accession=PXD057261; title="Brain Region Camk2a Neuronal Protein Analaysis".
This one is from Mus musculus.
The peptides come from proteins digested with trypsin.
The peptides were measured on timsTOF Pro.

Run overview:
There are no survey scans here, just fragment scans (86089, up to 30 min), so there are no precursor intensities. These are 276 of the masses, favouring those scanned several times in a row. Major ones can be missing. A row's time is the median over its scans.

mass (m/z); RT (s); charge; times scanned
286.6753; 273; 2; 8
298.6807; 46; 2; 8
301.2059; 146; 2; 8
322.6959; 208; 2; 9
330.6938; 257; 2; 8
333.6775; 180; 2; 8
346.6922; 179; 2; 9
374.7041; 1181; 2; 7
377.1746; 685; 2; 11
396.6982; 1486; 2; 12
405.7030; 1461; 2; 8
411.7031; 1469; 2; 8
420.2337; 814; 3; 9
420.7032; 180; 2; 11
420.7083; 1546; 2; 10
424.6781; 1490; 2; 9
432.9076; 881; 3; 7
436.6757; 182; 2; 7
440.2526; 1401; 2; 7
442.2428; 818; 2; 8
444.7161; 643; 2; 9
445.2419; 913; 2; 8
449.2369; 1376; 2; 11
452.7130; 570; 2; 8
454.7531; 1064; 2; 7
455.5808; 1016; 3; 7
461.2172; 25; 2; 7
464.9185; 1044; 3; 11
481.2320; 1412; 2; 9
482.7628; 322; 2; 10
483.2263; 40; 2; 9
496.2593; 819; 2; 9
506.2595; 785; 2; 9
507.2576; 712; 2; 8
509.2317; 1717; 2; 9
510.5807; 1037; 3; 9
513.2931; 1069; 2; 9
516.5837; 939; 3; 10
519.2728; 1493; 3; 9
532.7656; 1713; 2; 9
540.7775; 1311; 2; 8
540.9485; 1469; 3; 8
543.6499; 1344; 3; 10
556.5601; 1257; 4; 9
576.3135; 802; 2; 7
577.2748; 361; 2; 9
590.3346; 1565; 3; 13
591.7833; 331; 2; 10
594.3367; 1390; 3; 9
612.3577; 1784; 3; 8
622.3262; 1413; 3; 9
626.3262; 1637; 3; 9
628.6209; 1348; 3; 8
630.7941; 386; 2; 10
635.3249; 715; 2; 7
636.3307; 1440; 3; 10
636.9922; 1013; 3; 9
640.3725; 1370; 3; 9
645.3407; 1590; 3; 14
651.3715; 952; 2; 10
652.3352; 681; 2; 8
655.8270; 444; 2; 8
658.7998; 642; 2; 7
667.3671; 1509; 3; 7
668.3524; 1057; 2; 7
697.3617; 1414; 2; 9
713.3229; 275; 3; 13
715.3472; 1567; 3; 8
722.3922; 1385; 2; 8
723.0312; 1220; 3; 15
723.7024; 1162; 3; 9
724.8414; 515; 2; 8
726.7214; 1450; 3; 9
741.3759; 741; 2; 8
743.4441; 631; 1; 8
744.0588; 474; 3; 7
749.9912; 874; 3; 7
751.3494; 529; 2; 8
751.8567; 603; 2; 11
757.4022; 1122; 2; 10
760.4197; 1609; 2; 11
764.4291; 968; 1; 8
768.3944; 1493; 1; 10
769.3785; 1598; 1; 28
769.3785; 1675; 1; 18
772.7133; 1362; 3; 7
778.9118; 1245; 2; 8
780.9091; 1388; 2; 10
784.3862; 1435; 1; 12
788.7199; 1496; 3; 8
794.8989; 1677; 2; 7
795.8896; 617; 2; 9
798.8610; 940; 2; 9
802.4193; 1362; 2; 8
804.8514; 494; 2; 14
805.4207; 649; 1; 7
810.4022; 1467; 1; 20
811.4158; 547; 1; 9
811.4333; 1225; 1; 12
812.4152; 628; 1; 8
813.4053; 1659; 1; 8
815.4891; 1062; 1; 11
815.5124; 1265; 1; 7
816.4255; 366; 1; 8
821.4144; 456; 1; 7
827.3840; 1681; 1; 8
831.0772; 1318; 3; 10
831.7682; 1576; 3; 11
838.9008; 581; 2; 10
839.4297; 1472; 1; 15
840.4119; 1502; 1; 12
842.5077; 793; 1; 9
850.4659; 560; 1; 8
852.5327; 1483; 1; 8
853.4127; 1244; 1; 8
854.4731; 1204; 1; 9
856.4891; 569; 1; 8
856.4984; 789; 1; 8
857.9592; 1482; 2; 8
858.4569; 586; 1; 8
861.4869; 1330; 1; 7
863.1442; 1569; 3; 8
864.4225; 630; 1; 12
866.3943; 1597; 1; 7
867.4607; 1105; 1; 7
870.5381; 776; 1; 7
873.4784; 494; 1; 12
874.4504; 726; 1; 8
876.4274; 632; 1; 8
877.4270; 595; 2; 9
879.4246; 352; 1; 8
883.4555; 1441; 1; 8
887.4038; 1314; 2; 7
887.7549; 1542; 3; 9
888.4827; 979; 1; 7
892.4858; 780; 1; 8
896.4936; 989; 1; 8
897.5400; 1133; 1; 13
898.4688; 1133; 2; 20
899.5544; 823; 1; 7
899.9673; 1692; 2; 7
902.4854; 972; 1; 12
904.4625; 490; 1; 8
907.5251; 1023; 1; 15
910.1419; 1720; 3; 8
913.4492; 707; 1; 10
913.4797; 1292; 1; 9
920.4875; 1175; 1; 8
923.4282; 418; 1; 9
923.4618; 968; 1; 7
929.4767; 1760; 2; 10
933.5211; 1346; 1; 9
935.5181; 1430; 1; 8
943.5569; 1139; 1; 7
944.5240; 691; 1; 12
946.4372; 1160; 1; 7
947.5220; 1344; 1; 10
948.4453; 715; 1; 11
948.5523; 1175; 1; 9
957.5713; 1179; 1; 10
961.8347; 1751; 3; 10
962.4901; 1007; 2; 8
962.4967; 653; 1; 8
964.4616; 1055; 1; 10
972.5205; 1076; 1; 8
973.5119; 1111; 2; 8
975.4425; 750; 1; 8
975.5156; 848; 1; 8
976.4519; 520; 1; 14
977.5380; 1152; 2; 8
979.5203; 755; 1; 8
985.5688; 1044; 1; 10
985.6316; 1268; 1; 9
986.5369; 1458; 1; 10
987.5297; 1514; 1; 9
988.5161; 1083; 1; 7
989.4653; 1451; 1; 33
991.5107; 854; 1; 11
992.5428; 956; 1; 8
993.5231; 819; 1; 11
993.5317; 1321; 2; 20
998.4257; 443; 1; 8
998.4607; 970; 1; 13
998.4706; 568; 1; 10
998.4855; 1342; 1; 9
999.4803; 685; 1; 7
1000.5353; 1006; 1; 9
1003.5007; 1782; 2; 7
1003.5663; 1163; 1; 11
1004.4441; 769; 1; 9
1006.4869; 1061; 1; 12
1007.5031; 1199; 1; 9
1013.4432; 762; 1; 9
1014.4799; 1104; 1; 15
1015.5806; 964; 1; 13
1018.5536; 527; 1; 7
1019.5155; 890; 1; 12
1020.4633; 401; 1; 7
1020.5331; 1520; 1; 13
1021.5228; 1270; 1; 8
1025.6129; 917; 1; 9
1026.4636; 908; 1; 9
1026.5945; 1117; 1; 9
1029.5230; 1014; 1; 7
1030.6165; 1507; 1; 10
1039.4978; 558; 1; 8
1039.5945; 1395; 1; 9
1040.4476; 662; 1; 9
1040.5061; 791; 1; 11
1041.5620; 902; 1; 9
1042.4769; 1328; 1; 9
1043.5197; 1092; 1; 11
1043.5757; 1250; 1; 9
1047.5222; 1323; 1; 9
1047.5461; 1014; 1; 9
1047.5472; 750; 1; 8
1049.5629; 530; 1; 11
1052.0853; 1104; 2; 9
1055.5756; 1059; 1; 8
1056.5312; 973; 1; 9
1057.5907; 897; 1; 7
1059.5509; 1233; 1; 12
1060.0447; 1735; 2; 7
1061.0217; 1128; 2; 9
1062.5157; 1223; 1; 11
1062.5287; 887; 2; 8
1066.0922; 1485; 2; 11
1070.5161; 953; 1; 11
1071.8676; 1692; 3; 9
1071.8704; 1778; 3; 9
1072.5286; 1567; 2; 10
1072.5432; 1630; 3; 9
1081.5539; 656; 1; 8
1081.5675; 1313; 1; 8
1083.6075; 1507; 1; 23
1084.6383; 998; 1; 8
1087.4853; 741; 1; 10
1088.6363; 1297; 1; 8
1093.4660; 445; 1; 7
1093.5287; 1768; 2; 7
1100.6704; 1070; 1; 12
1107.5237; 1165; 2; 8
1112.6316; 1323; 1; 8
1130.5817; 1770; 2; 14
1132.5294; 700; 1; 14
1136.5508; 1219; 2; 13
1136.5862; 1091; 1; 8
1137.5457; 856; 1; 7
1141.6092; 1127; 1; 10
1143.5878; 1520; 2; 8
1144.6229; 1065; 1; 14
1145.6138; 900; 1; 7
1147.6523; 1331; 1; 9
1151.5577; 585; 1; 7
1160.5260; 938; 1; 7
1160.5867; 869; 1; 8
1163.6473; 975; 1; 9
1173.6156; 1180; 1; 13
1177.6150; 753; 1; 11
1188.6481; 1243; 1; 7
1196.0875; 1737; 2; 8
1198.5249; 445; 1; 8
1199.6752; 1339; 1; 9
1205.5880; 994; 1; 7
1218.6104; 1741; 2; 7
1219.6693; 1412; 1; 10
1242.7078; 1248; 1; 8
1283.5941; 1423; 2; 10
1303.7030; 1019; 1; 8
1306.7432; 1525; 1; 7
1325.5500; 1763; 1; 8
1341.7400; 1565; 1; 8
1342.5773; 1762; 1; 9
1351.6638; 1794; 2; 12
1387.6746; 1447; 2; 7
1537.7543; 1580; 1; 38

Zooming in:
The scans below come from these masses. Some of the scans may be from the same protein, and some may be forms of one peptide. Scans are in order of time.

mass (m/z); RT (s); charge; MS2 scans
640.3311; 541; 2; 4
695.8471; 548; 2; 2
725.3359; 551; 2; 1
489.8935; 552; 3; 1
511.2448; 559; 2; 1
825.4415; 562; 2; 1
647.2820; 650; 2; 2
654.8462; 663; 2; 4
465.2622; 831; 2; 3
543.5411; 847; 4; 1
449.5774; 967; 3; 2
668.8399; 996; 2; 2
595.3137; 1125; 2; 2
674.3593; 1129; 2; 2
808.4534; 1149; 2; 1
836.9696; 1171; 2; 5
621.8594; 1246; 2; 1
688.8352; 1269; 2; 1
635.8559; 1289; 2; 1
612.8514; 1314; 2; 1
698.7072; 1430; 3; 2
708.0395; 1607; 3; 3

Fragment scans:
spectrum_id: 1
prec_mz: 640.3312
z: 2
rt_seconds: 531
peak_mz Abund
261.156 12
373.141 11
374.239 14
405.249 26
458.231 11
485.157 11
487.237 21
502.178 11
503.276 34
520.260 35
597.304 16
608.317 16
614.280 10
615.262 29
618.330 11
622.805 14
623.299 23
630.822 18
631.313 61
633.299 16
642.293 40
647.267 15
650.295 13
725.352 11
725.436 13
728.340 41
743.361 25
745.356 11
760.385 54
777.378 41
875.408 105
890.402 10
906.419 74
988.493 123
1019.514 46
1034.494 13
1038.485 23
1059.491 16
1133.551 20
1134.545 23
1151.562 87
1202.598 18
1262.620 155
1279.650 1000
What each peak is: 261.156 = y2; 374.239 = y3; 503.276 = y4; 760.385 = y6; 875.408 = y7; 988.493 = y8; 1151.562 = y9; 405.249 = b3; 777.378 = b6; 906.419 = b7; 1019.514 = b8; 1133.551 = b9; 743.361 = y6-NH3; 1134.545 = y9-NH3; 1279.650 = precursor; 502.178 = internal DQEE
Rank 1: KYIDQEELNK, probability 99%

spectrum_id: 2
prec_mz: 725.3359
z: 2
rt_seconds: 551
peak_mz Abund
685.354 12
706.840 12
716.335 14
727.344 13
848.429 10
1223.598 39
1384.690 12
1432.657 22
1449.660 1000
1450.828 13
What each peak is: 1223.598 = y9; 685.354 = y5-NH3; 848.429 = y6-NH3; 716.335 = precursor-H2O 2+; 1449.660 = precursor
Rank 1: [-18.0106]-EDQTEYLEERR, probability 35%

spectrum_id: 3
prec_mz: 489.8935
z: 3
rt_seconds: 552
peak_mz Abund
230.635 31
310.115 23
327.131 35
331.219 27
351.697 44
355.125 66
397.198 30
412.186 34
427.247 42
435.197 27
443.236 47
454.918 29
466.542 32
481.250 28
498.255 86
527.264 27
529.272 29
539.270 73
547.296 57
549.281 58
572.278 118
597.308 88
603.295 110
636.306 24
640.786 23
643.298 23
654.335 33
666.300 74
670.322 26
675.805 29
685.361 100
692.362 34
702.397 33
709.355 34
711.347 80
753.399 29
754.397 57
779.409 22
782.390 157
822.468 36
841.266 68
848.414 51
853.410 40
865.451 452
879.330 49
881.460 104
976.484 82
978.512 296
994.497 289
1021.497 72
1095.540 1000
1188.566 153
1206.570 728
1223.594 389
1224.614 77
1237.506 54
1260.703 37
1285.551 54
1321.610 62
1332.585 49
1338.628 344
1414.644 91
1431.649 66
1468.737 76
What each peak is: 331.219 = y2; 230.635 = y3 2+; 702.397 = y5; 351.697 = y5 2+; 865.451 = y6; 994.497 = y7; 1095.540 = y8; 1223.594 = y9; 1338.628 = y10; 443.236 = y3-NH3; 572.278 = y4-NH3; 685.361 = y5-NH3; 848.414 = y6-NH3; 976.484 = y7-H2O; 539.270 = y8-H2O 2+; 1206.570 = y9-NH3; 603.295 = y9-H2O 2+; 1321.610 = y10-NH3; 355.125 = b3-H2O
Rank 1: EDQTEYLEERR, probability 99%

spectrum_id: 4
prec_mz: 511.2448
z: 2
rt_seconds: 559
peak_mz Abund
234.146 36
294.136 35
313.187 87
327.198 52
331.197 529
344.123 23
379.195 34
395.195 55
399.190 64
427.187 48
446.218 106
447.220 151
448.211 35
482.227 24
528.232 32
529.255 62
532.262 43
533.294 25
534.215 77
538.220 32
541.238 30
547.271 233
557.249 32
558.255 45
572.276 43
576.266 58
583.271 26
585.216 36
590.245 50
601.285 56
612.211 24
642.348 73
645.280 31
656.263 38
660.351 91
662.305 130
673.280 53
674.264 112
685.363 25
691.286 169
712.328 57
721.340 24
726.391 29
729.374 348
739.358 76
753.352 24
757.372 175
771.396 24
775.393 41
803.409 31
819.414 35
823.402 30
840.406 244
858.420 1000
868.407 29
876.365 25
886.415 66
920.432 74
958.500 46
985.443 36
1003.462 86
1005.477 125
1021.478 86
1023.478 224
What each peak is: 234.146 = y2; 331.197 = y3; 446.218 = y4; 547.271 = y5; 660.351 = y6; 729.374 = y7; 858.420 = y8; 576.266 = b5; 691.286 = b6; 313.187 = y3-H2O; 529.255 = y5-H2O; 642.348 = y6-H2O; 840.406 = y8-H2O; 344.123 = b3-H2O; 558.255 = b5-H2O; 673.280 = b6-H2O; 1021.478 = precursor
Rank 1: YES[-18.0106]LTDPSK, probability 85%

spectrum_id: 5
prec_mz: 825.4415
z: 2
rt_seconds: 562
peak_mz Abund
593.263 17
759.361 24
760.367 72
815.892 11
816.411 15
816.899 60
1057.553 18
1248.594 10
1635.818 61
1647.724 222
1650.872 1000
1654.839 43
What each peak is: no assignments
Rank 1: IKEKYIDQEELNK, probability 60%

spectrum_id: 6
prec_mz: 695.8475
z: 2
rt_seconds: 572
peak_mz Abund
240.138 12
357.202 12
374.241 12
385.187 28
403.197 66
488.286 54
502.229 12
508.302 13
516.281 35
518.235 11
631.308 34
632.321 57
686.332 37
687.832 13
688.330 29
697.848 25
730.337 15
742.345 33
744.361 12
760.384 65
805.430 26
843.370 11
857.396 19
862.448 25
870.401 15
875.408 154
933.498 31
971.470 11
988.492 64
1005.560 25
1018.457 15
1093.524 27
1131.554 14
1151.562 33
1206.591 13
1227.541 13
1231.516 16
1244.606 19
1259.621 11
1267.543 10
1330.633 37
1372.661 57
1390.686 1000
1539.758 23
Against scan 1, this peptide measures about 111.03 Da heavier. The peaks in common include that scan's y3, y6, y7, y8 and y9. Moved by the same mass: scan 1's b3 to 516.281 (b4 here).
What each peak is: 374.241 = y3; 632.321 = y5; 760.384 = y6; 875.408 = y7; 988.492 = y8; 1151.562 = y9; 403.197 = b3; 516.281 = b4; 631.308 = b5; 857.396 = y7-H2O; 971.470 = y8-NH3; 385.187 = b3-H2O; 742.345 = b6-NH3; 870.401 = b7-H2O; 1227.541 = b10-NH3; 488.286 = a4; 1390.686 = precursor
Rank 1: [-18.0106]-EKYIDQEELNK, probability 65%

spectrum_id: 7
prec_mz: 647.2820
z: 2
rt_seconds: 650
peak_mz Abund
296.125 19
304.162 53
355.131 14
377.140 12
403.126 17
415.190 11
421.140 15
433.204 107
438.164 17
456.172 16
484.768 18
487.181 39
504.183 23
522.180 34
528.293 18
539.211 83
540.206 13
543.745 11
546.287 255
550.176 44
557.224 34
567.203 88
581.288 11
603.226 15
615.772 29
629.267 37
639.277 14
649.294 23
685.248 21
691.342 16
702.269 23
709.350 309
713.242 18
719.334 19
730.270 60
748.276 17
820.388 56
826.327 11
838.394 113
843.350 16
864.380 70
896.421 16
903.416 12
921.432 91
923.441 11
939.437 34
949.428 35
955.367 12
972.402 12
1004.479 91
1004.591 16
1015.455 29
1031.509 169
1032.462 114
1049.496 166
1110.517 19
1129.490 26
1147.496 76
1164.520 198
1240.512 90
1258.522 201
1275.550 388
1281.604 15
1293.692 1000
What each peak is: no assignments
Rank 1: unidentified

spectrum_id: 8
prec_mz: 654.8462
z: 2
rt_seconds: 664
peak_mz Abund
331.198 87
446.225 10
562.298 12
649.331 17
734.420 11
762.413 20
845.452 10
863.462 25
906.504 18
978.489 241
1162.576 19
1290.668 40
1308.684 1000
Against scan 4, the neutral mass is about 287.20 Da heavier. The peaks in common include that scan's y3 and y4. Moved by the same mass: scan 4's b5 to 863.462 (b7 here), b6 to 978.489 (b8 here).
What each peak is: 331.198 = y3; 446.225 = y4; 562.298 = b4; 649.331 = b5; 762.413 = b6; 863.462 = b7; 978.489 = b8; 1162.576 = b10; 845.452 = b7-H2O; 734.420 = a6; 1308.684 = precursor
Rank 1: IRYESLTDPSK, probability 99%

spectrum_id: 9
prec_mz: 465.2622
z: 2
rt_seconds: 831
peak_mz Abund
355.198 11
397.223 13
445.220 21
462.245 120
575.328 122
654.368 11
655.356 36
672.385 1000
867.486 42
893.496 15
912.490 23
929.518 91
What each peak is: 462.245 = y3; 575.328 = y4; 672.385 = y5; 355.198 = b3; 654.368 = b5; 445.220 = y3-NH3; 655.356 = y5-NH3; 929.518 = precursor; 397.223 = internal PIW
Rank 1: [+27.9949]-TKPIWTR, probability 85%

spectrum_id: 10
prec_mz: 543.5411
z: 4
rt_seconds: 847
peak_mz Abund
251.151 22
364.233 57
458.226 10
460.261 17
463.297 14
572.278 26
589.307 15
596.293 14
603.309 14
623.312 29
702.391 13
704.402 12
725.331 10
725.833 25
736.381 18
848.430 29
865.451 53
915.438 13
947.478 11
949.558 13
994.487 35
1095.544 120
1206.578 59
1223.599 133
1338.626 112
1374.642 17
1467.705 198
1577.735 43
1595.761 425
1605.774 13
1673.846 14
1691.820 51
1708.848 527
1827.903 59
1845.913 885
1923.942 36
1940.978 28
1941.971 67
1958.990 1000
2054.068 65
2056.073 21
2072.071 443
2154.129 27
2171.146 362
Relative to scan 3, the neutral mass is about 703.48 Da heavier. Recurring here: scan 3's y5, y6, y7, y8, y9 and y10.
What each peak is: 460.261 = y3; 589.307 = y4; 702.391 = y5; 865.451 = y6; 994.487 = y7; 1095.544 = y8; 1223.599 = y9; 1338.626 = y10; 1595.761 = y12; 1708.848 = y13; 1845.913 = y14; 1958.990 = y15; 2072.071 = y16; 463.297 = b4; 572.278 = y4-NH3; 848.430 = y6-NH3; 1206.578 = y9-NH3; 725.331 = y11-H2O 2+; 1691.820 = y13-NH3; 1827.903 = y14-H2O; 1940.978 = y15-H2O; 1941.971 = y15-NH3; 2054.068 = y16-H2O; 2171.146 = precursor; 251.151 = internal LH; 364.233 = internal ILH
Rank 1: VILHLKEDQTEYLEERR, probability 99%

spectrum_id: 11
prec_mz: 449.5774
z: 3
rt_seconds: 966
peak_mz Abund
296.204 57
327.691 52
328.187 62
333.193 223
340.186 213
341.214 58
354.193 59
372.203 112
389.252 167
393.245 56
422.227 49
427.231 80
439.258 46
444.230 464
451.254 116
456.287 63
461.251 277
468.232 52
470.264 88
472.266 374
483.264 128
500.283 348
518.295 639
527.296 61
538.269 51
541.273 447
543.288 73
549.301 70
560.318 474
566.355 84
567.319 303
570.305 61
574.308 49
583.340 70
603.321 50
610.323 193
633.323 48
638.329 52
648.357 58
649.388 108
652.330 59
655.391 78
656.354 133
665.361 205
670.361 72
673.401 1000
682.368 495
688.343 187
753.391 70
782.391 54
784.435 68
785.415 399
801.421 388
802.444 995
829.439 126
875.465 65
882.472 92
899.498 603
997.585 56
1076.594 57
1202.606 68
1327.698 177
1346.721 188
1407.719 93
What each peak is: 389.252 = y3; 518.295 = y4; 665.361 = y5; 875.465 = y7; 472.266 = b4; 682.368 = b6; 829.439 = b7; 500.283 = y4-H2O; 1346.721 = precursor
Rank 1: RAPFD[-18.0106]LFENKK, probability 40%

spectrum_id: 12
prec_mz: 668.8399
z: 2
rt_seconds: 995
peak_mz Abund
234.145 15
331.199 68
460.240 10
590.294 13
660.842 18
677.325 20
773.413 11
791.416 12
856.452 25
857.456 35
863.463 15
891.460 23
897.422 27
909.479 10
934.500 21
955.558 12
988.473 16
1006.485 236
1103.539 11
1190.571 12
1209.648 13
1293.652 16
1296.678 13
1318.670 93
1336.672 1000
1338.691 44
Relative to scan 8, this peptide measures about 27.99 Da heavier. Recurring here: that scan's y3. Moved by the same mass: scan 8's b4 to 590.294, b5 to 677.325, b7 to 891.460, b8 to 1006.485, b10 to 1190.571.
What each peak is: 234.145 = y2; 331.199 = y3; 590.294 = b4; 677.325 = b5; 891.460 = b7; 1006.485 = b8; 1103.539 = b9; 1190.571 = b10; 988.473 = b8-H2O; 863.463 = a7; 1336.672 = precursor
Rank 1: [+27.9949]-IRYESLTDPSK, probability 65%

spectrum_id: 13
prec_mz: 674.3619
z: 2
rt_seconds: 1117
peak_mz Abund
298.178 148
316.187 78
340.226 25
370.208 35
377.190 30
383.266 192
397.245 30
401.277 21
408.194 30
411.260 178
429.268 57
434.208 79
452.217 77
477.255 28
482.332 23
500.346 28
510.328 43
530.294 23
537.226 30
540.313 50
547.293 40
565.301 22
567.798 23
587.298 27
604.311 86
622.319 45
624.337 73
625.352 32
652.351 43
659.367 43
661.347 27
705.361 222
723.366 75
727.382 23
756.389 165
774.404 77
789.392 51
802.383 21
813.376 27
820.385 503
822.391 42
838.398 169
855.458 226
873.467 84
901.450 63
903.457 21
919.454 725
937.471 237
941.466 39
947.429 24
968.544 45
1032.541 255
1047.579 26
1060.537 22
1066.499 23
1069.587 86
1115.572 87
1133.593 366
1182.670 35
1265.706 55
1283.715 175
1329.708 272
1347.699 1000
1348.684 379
What each peak is: 452.217 = y4; 565.301 = y5; 622.319 = y6; 723.366 = y7; 820.385 = y8; 919.454 = y9; 1032.541 = y10; 1133.593 = y11; 316.187 = b3; 429.268 = b4; 625.352 = b6; 377.190 = y3-H2O; 434.208 = y4-H2O; 547.293 = y5-H2O; 604.311 = y6-H2O; 659.367 = y7-CH4SO; 705.361 = y7-H2O; 756.389 = y8-CH4SO; 802.383 = y8-H2O; 855.458 = y9-CH4SO; 901.450 = y9-H2O; 968.544 = y10-CH4SO; 1069.587 = y11-CH4SO; 1115.572 = y11-H2O; 1182.670 = y12-CH4SO; 298.178 = b3-H2O; 411.260 = b4-H2O; 510.328 = b5-H2O; 401.277 = a4
Rank 1: TLTIVD[-18.0106]TGIGM[+15.9949]TK, probability 35%; else TLTIVDT[-18.0106]GIGM[+15.9949]TK, probability 30%; else TLTIVDTGIGM[+15.9949]T[-18.0106]K, probability 20%
These differ only in where the modification sits.

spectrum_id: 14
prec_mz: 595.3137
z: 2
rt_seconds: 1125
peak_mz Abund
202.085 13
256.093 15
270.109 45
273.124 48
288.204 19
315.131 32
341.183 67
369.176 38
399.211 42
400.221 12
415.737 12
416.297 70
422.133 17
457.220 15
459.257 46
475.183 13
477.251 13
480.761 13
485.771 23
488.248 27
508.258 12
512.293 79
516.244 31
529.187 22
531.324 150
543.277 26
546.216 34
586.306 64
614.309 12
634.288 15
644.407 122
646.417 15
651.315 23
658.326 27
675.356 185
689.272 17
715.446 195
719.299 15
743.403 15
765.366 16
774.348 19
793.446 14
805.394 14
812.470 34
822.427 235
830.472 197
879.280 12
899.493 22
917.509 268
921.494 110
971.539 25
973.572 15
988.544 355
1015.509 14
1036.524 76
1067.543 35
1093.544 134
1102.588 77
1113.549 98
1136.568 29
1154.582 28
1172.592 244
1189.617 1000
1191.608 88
What each peak is: 288.204 = y2; 416.297 = y3; 531.324 = y4; 644.407 = y5; 715.446 = y6; 830.472 = y7; 415.737 = y7 2+; 917.509 = y8; 459.257 = y8 2+; 988.544 = y9; 1102.588 = y10; 202.085 = b2; 273.124 = b3; 475.183 = b5; 546.216 = b6; 1015.509 = b10; 508.258 = b10 2+; 812.470 = y7-H2O; 899.493 = y8-H2O; 485.771 = y9-H2O 2+; 543.277 = y10-NH3 2+; 256.093 = b3-NH3; 529.187 = b6-NH3; 586.306 = precursor-H2O 2+; 1189.617 = precursor
Rank 1: SNASDALDKIR, probability 99%

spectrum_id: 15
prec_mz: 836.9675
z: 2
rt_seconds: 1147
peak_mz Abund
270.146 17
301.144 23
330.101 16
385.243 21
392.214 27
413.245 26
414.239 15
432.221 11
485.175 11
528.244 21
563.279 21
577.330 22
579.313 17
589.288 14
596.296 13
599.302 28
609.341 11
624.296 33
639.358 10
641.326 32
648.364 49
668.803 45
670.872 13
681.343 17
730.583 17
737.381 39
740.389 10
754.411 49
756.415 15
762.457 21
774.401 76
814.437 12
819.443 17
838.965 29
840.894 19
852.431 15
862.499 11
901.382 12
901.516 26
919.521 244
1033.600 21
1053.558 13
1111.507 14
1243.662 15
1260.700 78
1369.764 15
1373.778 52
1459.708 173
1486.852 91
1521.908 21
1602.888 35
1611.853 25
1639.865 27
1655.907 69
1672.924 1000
What each peak is: 392.214 = y4; 577.330 = y5; 648.364 = y6; 862.499 = y8; 919.521 = y9; 1260.700 = y12; 1373.778 = y13; 1486.852 = y14; 413.245 = b4; 641.326 = b6; 754.411 = b7; 901.516 = y9-H2O; 1243.662 = y12-NH3; 624.296 = b6-NH3; 737.381 = b7-NH3; 385.243 = a4; 1672.924 = precursor
Rank 1: ADLINNLGTIAK[+57.0215]SGTK, probability 90%

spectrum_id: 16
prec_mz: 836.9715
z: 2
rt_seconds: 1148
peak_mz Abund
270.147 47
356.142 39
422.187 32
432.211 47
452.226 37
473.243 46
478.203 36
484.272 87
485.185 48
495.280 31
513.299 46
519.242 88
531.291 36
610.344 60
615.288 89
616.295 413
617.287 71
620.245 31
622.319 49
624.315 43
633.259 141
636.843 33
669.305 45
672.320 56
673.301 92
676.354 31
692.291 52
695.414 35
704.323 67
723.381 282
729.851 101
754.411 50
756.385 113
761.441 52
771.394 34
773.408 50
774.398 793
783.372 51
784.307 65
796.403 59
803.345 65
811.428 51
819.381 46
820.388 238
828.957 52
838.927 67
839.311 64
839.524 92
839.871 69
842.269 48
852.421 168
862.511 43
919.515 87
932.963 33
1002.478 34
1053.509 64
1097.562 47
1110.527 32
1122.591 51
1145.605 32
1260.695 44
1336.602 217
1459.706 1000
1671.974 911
What each peak is: 761.441 = y7; 862.511 = y8; 919.515 = y9; 1260.695 = y12; 754.411 = b7; 811.428 = b8; 676.354 = b13-NH3 2+
Rank 1: ADLINNLGTIAK[+57.0215]SGTK, probability 25%

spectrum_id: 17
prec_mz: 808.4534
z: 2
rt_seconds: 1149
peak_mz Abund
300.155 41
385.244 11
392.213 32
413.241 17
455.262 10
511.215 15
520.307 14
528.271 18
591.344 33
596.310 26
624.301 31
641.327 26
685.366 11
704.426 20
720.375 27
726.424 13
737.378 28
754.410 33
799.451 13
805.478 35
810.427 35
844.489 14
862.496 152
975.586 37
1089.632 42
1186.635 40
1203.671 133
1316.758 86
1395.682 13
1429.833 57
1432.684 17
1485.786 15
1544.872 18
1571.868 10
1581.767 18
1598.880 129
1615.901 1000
Against scan 15, the neutral mass is about 57.03 Da lighter. Recurring here: that scan's b4, b6, b7 and y4. Moved by the same mass: scan 15's y5 to 520.307, y6 to 591.344, y8 to 805.478, y9 to 862.496, y12 to 1203.671.
What each peak is: 392.213 = y4; 520.307 = y5; 591.344 = y6; 704.426 = y7; 805.478 = y8; 862.496 = y9; 975.586 = y10; 1089.632 = y11; 1203.671 = y12; 1316.758 = y13; 1429.833 = y14; 1544.872 = y15; 300.155 = b3; 413.241 = b4; 641.327 = b6; 754.410 = b7; 844.489 = y9-H2O; 1186.635 = y12-NH3; 624.301 = b6-NH3; 737.378 = b7-NH3; 385.244 = a4; 799.451 = precursor-H2O 2+; 1615.901 = precursor; 455.262 = internal LINN
Rank 1: ADLINNLGTIAKSGTK, probability 99%

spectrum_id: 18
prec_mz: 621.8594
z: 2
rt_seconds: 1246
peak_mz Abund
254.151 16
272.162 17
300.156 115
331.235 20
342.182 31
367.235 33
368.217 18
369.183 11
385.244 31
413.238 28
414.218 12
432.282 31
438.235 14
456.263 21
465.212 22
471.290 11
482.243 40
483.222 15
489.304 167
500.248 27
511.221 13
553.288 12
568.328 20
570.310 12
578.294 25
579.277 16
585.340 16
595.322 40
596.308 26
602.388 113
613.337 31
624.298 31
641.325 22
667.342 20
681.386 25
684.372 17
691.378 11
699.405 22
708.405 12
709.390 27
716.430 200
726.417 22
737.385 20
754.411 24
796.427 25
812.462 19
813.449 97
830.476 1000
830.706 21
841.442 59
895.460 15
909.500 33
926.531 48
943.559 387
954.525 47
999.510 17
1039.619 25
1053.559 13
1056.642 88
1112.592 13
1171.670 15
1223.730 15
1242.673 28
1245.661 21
Compared with scan 17, the neutral mass is about 373.19 Da lighter. Shared peaks include scan 17's b3, b4, b6 and b7. Moved by the same mass: that scan's y7 to 331.235 (y3 here), y8 to 432.282 (y4 here), y9 to 489.304 (y5 here), y10 to 602.388 (y6 here), y11 to 716.430 (y7 here).
What each peak is: 331.235 = y3; 432.282 = y4; 489.304 = y5; 602.388 = y6; 716.430 = y7; 830.476 = y8; 943.559 = y9; 1056.642 = y10; 1171.670 = y11; 300.156 = b3; 413.238 = b4; 641.325 = b6; 754.411 = b7; 471.290 = y5-H2O; 699.405 = y7-NH3; 812.462 = y8-H2O; 813.449 = y8-NH3; 926.531 = y9-NH3; 1039.619 = y10-NH3; 624.298 = b6-NH3; 737.385 = b7-NH3; 895.460 = b9-NH3; 272.162 = a3; 385.244 = a4; 726.417 = a7
Rank 1: ADLINNLGTIAK, probability 99%

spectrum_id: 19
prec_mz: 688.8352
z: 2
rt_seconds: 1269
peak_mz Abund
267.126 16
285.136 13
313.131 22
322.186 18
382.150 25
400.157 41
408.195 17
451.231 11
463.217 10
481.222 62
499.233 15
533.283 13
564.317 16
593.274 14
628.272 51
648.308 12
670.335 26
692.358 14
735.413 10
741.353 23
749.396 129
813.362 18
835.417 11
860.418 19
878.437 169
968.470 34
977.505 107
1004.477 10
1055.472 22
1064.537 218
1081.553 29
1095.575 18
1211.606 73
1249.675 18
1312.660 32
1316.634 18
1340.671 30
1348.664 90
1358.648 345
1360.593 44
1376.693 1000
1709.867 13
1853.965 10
What each peak is: 322.186 = y2; 451.231 = y3; 564.317 = y4; 749.396 = y6; 878.437 = y7; 977.505 = y8; 1064.537 = y9; 1211.606 = y10; 313.131 = b2; 400.157 = b3; 499.233 = b4; 628.272 = b5; 813.362 = b7; 1055.472 = b9; 860.418 = y7-H2O; 382.150 = b3-H2O; 481.222 = b4-H2O; 593.274 = b10-NH3 2+; 285.136 = a2; 463.217 = internal FSVE
Rank 1: [+27.9949]-HFSVEGQLEFR, probability 90%

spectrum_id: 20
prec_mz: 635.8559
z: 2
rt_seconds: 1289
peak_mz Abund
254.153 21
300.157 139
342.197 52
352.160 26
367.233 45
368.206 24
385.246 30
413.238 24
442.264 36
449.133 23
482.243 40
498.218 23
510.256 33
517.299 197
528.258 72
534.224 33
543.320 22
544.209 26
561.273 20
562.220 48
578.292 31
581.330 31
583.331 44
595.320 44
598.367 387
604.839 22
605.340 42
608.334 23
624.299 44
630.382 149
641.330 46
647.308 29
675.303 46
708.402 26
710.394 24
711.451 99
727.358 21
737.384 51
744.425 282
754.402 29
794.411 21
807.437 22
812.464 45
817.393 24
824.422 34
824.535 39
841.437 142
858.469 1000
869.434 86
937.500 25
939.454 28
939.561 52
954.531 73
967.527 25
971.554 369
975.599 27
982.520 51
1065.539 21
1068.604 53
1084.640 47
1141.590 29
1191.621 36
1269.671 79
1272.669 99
Compared with scan 18, the neutral mass is about 27.99 Da heavier. Shared peaks include that scan's b3, b4, b6 and b7. Shifted by that mass: scan 18's y5 to 517.299, y6 to 630.382, y7 to 744.425, y8 to 858.469, y9 to 971.554.
What each peak is: 517.299 = y5; 630.382 = y6; 744.425 = y7; 858.469 = y8; 971.554 = y9; 1084.640 = y10; 300.157 = b3; 413.238 = b4; 641.330 = b6; 754.402 = b7; 442.264 = y4-H2O; 841.437 = y8-NH3; 954.531 = y9-NH3; 510.256 = b5-NH3; 624.299 = b6-NH3; 737.384 = b7-NH3; 794.411 = b8-NH3; 385.246 = a4
Rank 1: ADLINNLGT[+27.9949]IAK, probability 85%

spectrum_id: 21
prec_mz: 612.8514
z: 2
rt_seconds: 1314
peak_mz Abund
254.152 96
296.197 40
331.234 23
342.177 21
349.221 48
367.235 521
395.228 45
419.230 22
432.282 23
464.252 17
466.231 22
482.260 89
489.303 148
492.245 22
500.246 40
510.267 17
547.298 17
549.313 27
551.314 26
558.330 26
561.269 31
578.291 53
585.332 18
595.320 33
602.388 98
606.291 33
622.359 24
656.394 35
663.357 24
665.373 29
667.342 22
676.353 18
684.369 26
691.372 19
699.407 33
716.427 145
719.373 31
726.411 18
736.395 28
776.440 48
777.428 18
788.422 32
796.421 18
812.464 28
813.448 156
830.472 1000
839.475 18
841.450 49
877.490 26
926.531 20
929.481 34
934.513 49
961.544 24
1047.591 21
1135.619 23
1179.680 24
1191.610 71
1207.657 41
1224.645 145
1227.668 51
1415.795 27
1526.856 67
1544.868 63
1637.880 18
Against scan 18, this peptide measures about 18.02 Da lighter. Recurring here: that scan's y3, y4, y5, y6, y7 and y8. Shifted by that mass: scan 18's b4 to 395.228, b7 to 736.395.
What each peak is: 331.234 = y3; 432.282 = y4; 489.303 = y5; 602.388 = y6; 716.427 = y7; 830.472 = y8; 395.228 = b4; 736.395 = b7; 699.407 = y7-NH3; 812.464 = y8-H2O; 813.448 = y8-NH3; 926.531 = y9-NH3; 492.245 = b5-NH3; 606.291 = b6-NH3; 719.373 = b7-NH3; 254.152 = a3; 367.235 = a4; 342.177 = internal INN
Rank 1: AD[-18.0106]LINNLGTIAK, probability 85%

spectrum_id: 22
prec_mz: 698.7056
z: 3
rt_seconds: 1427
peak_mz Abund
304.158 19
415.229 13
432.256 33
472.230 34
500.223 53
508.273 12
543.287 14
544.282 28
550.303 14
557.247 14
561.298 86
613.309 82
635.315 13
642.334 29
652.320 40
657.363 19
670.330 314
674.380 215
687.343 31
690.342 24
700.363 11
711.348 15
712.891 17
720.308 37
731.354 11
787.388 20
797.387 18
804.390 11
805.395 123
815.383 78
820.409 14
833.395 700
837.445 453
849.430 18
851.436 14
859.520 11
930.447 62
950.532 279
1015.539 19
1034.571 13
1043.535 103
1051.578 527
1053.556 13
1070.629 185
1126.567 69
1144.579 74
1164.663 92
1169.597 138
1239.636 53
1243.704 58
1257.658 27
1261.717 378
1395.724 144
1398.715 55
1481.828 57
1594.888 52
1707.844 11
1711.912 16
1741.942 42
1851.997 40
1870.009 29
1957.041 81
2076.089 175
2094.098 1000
What each peak is: 304.158 = y2; 432.256 = y3; 561.298 = y4; 674.380 = y5; 837.445 = y6; 950.532 = y7; 1051.578 = y8; 1164.663 = y9; 1261.717 = y10; 712.891 = y11 2+; 1594.888 = y13; 1741.942 = y14; 1870.009 = y15; 1957.041 = y16; 500.223 = b4; 613.309 = b5; 670.330 = b6; 833.395 = b7; 930.447 = b8; 1043.535 = b9; 1144.579 = b10; 1257.658 = b11; 415.229 = y3-NH3; 543.287 = y4-H2O; 657.363 = y5-NH3; 1243.704 = y10-H2O; 1851.997 = y15-H2O; 652.320 = b6-H2O; 815.383 = b7-H2O; 1126.567 = b10-H2O; 472.230 = a4; 642.334 = a6; 805.395 = a7; 1015.539 = a9; 2094.098 = precursor
Rank 1: HSQFIGYPITLYLEKER, probability 99%

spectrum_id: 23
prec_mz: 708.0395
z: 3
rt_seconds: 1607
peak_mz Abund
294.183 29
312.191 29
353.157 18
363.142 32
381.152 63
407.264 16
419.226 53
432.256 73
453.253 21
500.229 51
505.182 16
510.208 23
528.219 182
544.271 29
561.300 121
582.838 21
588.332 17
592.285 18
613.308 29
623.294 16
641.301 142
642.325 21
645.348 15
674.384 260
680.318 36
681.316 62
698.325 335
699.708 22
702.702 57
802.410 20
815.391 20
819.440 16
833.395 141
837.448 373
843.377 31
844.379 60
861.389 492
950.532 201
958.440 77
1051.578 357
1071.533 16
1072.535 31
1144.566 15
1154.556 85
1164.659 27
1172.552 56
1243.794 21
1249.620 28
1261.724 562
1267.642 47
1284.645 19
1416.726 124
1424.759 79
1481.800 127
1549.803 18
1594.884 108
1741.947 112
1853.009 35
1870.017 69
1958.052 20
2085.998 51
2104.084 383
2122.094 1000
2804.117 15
Relative to scan 22, the neutral mass is about 28.00 Da heavier. Recurring here: scan 22's y6, y7, y8, y9, y10, y13, y14 and y15. Shifted by that mass: scan 22's b4 to 528.219, b5 to 641.301, b6 to 698.325, b7 to 861.389, b8 to 958.440.
What each peak is: 432.256 = y3; 561.300 = y4; 674.384 = y5; 837.448 = y6; 419.226 = y6 2+; 950.532 = y7; 1051.578 = y8; 1164.659 = y9; 582.838 = y9 2+; 1261.724 = y10; 1481.800 = y12; 1594.884 = y13; 1741.947 = y14; 1870.017 = y15; 381.152 = b3; 528.219 = b4; 641.301 = b5; 698.325 = b6; 861.389 = b7; 958.440 = b8; 1071.533 = b9; 544.271 = y4-NH3; 819.440 = y6-H2O; 363.142 = b3-H2O; 510.208 = b4-H2O; 623.294 = b5-H2O; 680.318 = b6-H2O; 843.377 = b7-H2O; 1154.556 = b10-H2O; 1267.642 = b11-H2O; 353.157 = a3; 500.229 = a4; 613.308 = a5; 833.395 = a7; 2122.094 = precursor; 294.183 = internal PIT-H2O; 312.191 = internal PIT
Rank 1: [+27.9949]-HSQFIGYPITLYLEKER, probability 65%; else HS[+27.9949]QFIGYPITLYLEKER, probability 20%
These differ only in where the modification sits.

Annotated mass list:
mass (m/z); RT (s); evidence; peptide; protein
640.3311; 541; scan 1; KYIDQEELNK; Hsp90ab1 (or a close relative)
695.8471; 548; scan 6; [-18.0106]-EKYIDQEELNK (uncertain); Hsp90ab1 (or a close relative), if the peptide is right
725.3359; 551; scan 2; [-18.0106]-EDQTEYLEERR (only a guess); Hsp90ab1 (or a close relative), if the peptide is right
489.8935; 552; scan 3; EDQTEYLEERR; Hsp90ab1 (or a close relative)
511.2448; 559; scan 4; YES[-18.0106]LTDPSK; Hsp90ab1 (or a close relative)
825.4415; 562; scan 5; IKEKYIDQEELNK (uncertain); Hsp90ab1 (or a close relative), if the peptide is right
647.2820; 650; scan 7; unknown; -
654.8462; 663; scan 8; IRYESLTDPSK; Hsp90ab1 (or a close relative)
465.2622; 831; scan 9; [+27.9949]-TKPIWTR; Hsp90ab1 (or a close relative)
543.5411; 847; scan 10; VILHLKEDQTEYLEERR; Hsp90ab1 (or a close relative)
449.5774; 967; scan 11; RAPFD[-18.0106]LFENKK (only a guess); Hsp90ab1, if the peptide is right
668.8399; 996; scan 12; [+27.9949]-IRYESLTDPSK (uncertain); Hsp90ab1 (or a close relative), if the peptide is right
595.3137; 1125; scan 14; SNASDALDKIR; Hsp90ab1 (or a close relative)
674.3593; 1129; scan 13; TLTIVD[-18.0106]TGIGM[+15.9949]TK (site uncertain); Hsp90ab1 (or a close relative)
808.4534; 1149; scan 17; ADLINNLGTIAKSGTK; Hsp90ab1 (or a close relative)
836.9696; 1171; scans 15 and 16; ADLINNLGTIAK[+57.0215]SGTK; Hsp90ab1 (or a close relative)
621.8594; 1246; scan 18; ADLINNLGTIAK; Hsp90ab1 (or a close relative)
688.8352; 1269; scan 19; [+27.9949]-HFSVEGQLEFR; Hsp90ab1 (or a close relative)
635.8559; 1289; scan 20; ADLINNLGT[+27.9949]IAK; Hsp90ab1 (or a close relative)
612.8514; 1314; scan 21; AD[-18.0106]LINNLGTIAK; Hsp90ab1 (or a close relative)
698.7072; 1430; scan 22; HSQFIGYPITLYLEKER; Hsp90ab1
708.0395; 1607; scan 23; [+27.9949]-HSQFIGYPITLYLEKER (uncertain); Hsp90ab1, if the peptide is right

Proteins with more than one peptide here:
- Scans 1, 3, 4, 8, 9, 10, 13, 14, 15, 17, 18, 19, 20, 21 and 22: 12 peptides of Heat shock protein HSP 90-beta (Hsp90ab1, P11499). These scans cover residues 45-64, 83-111, 181-197, 205-221, 275-291 and 320-330 of its 724 residues. 11 of the peptides could also come from a close relative. Scans 2, 5, 6, 11, 12, 16 and 23 may belong here too.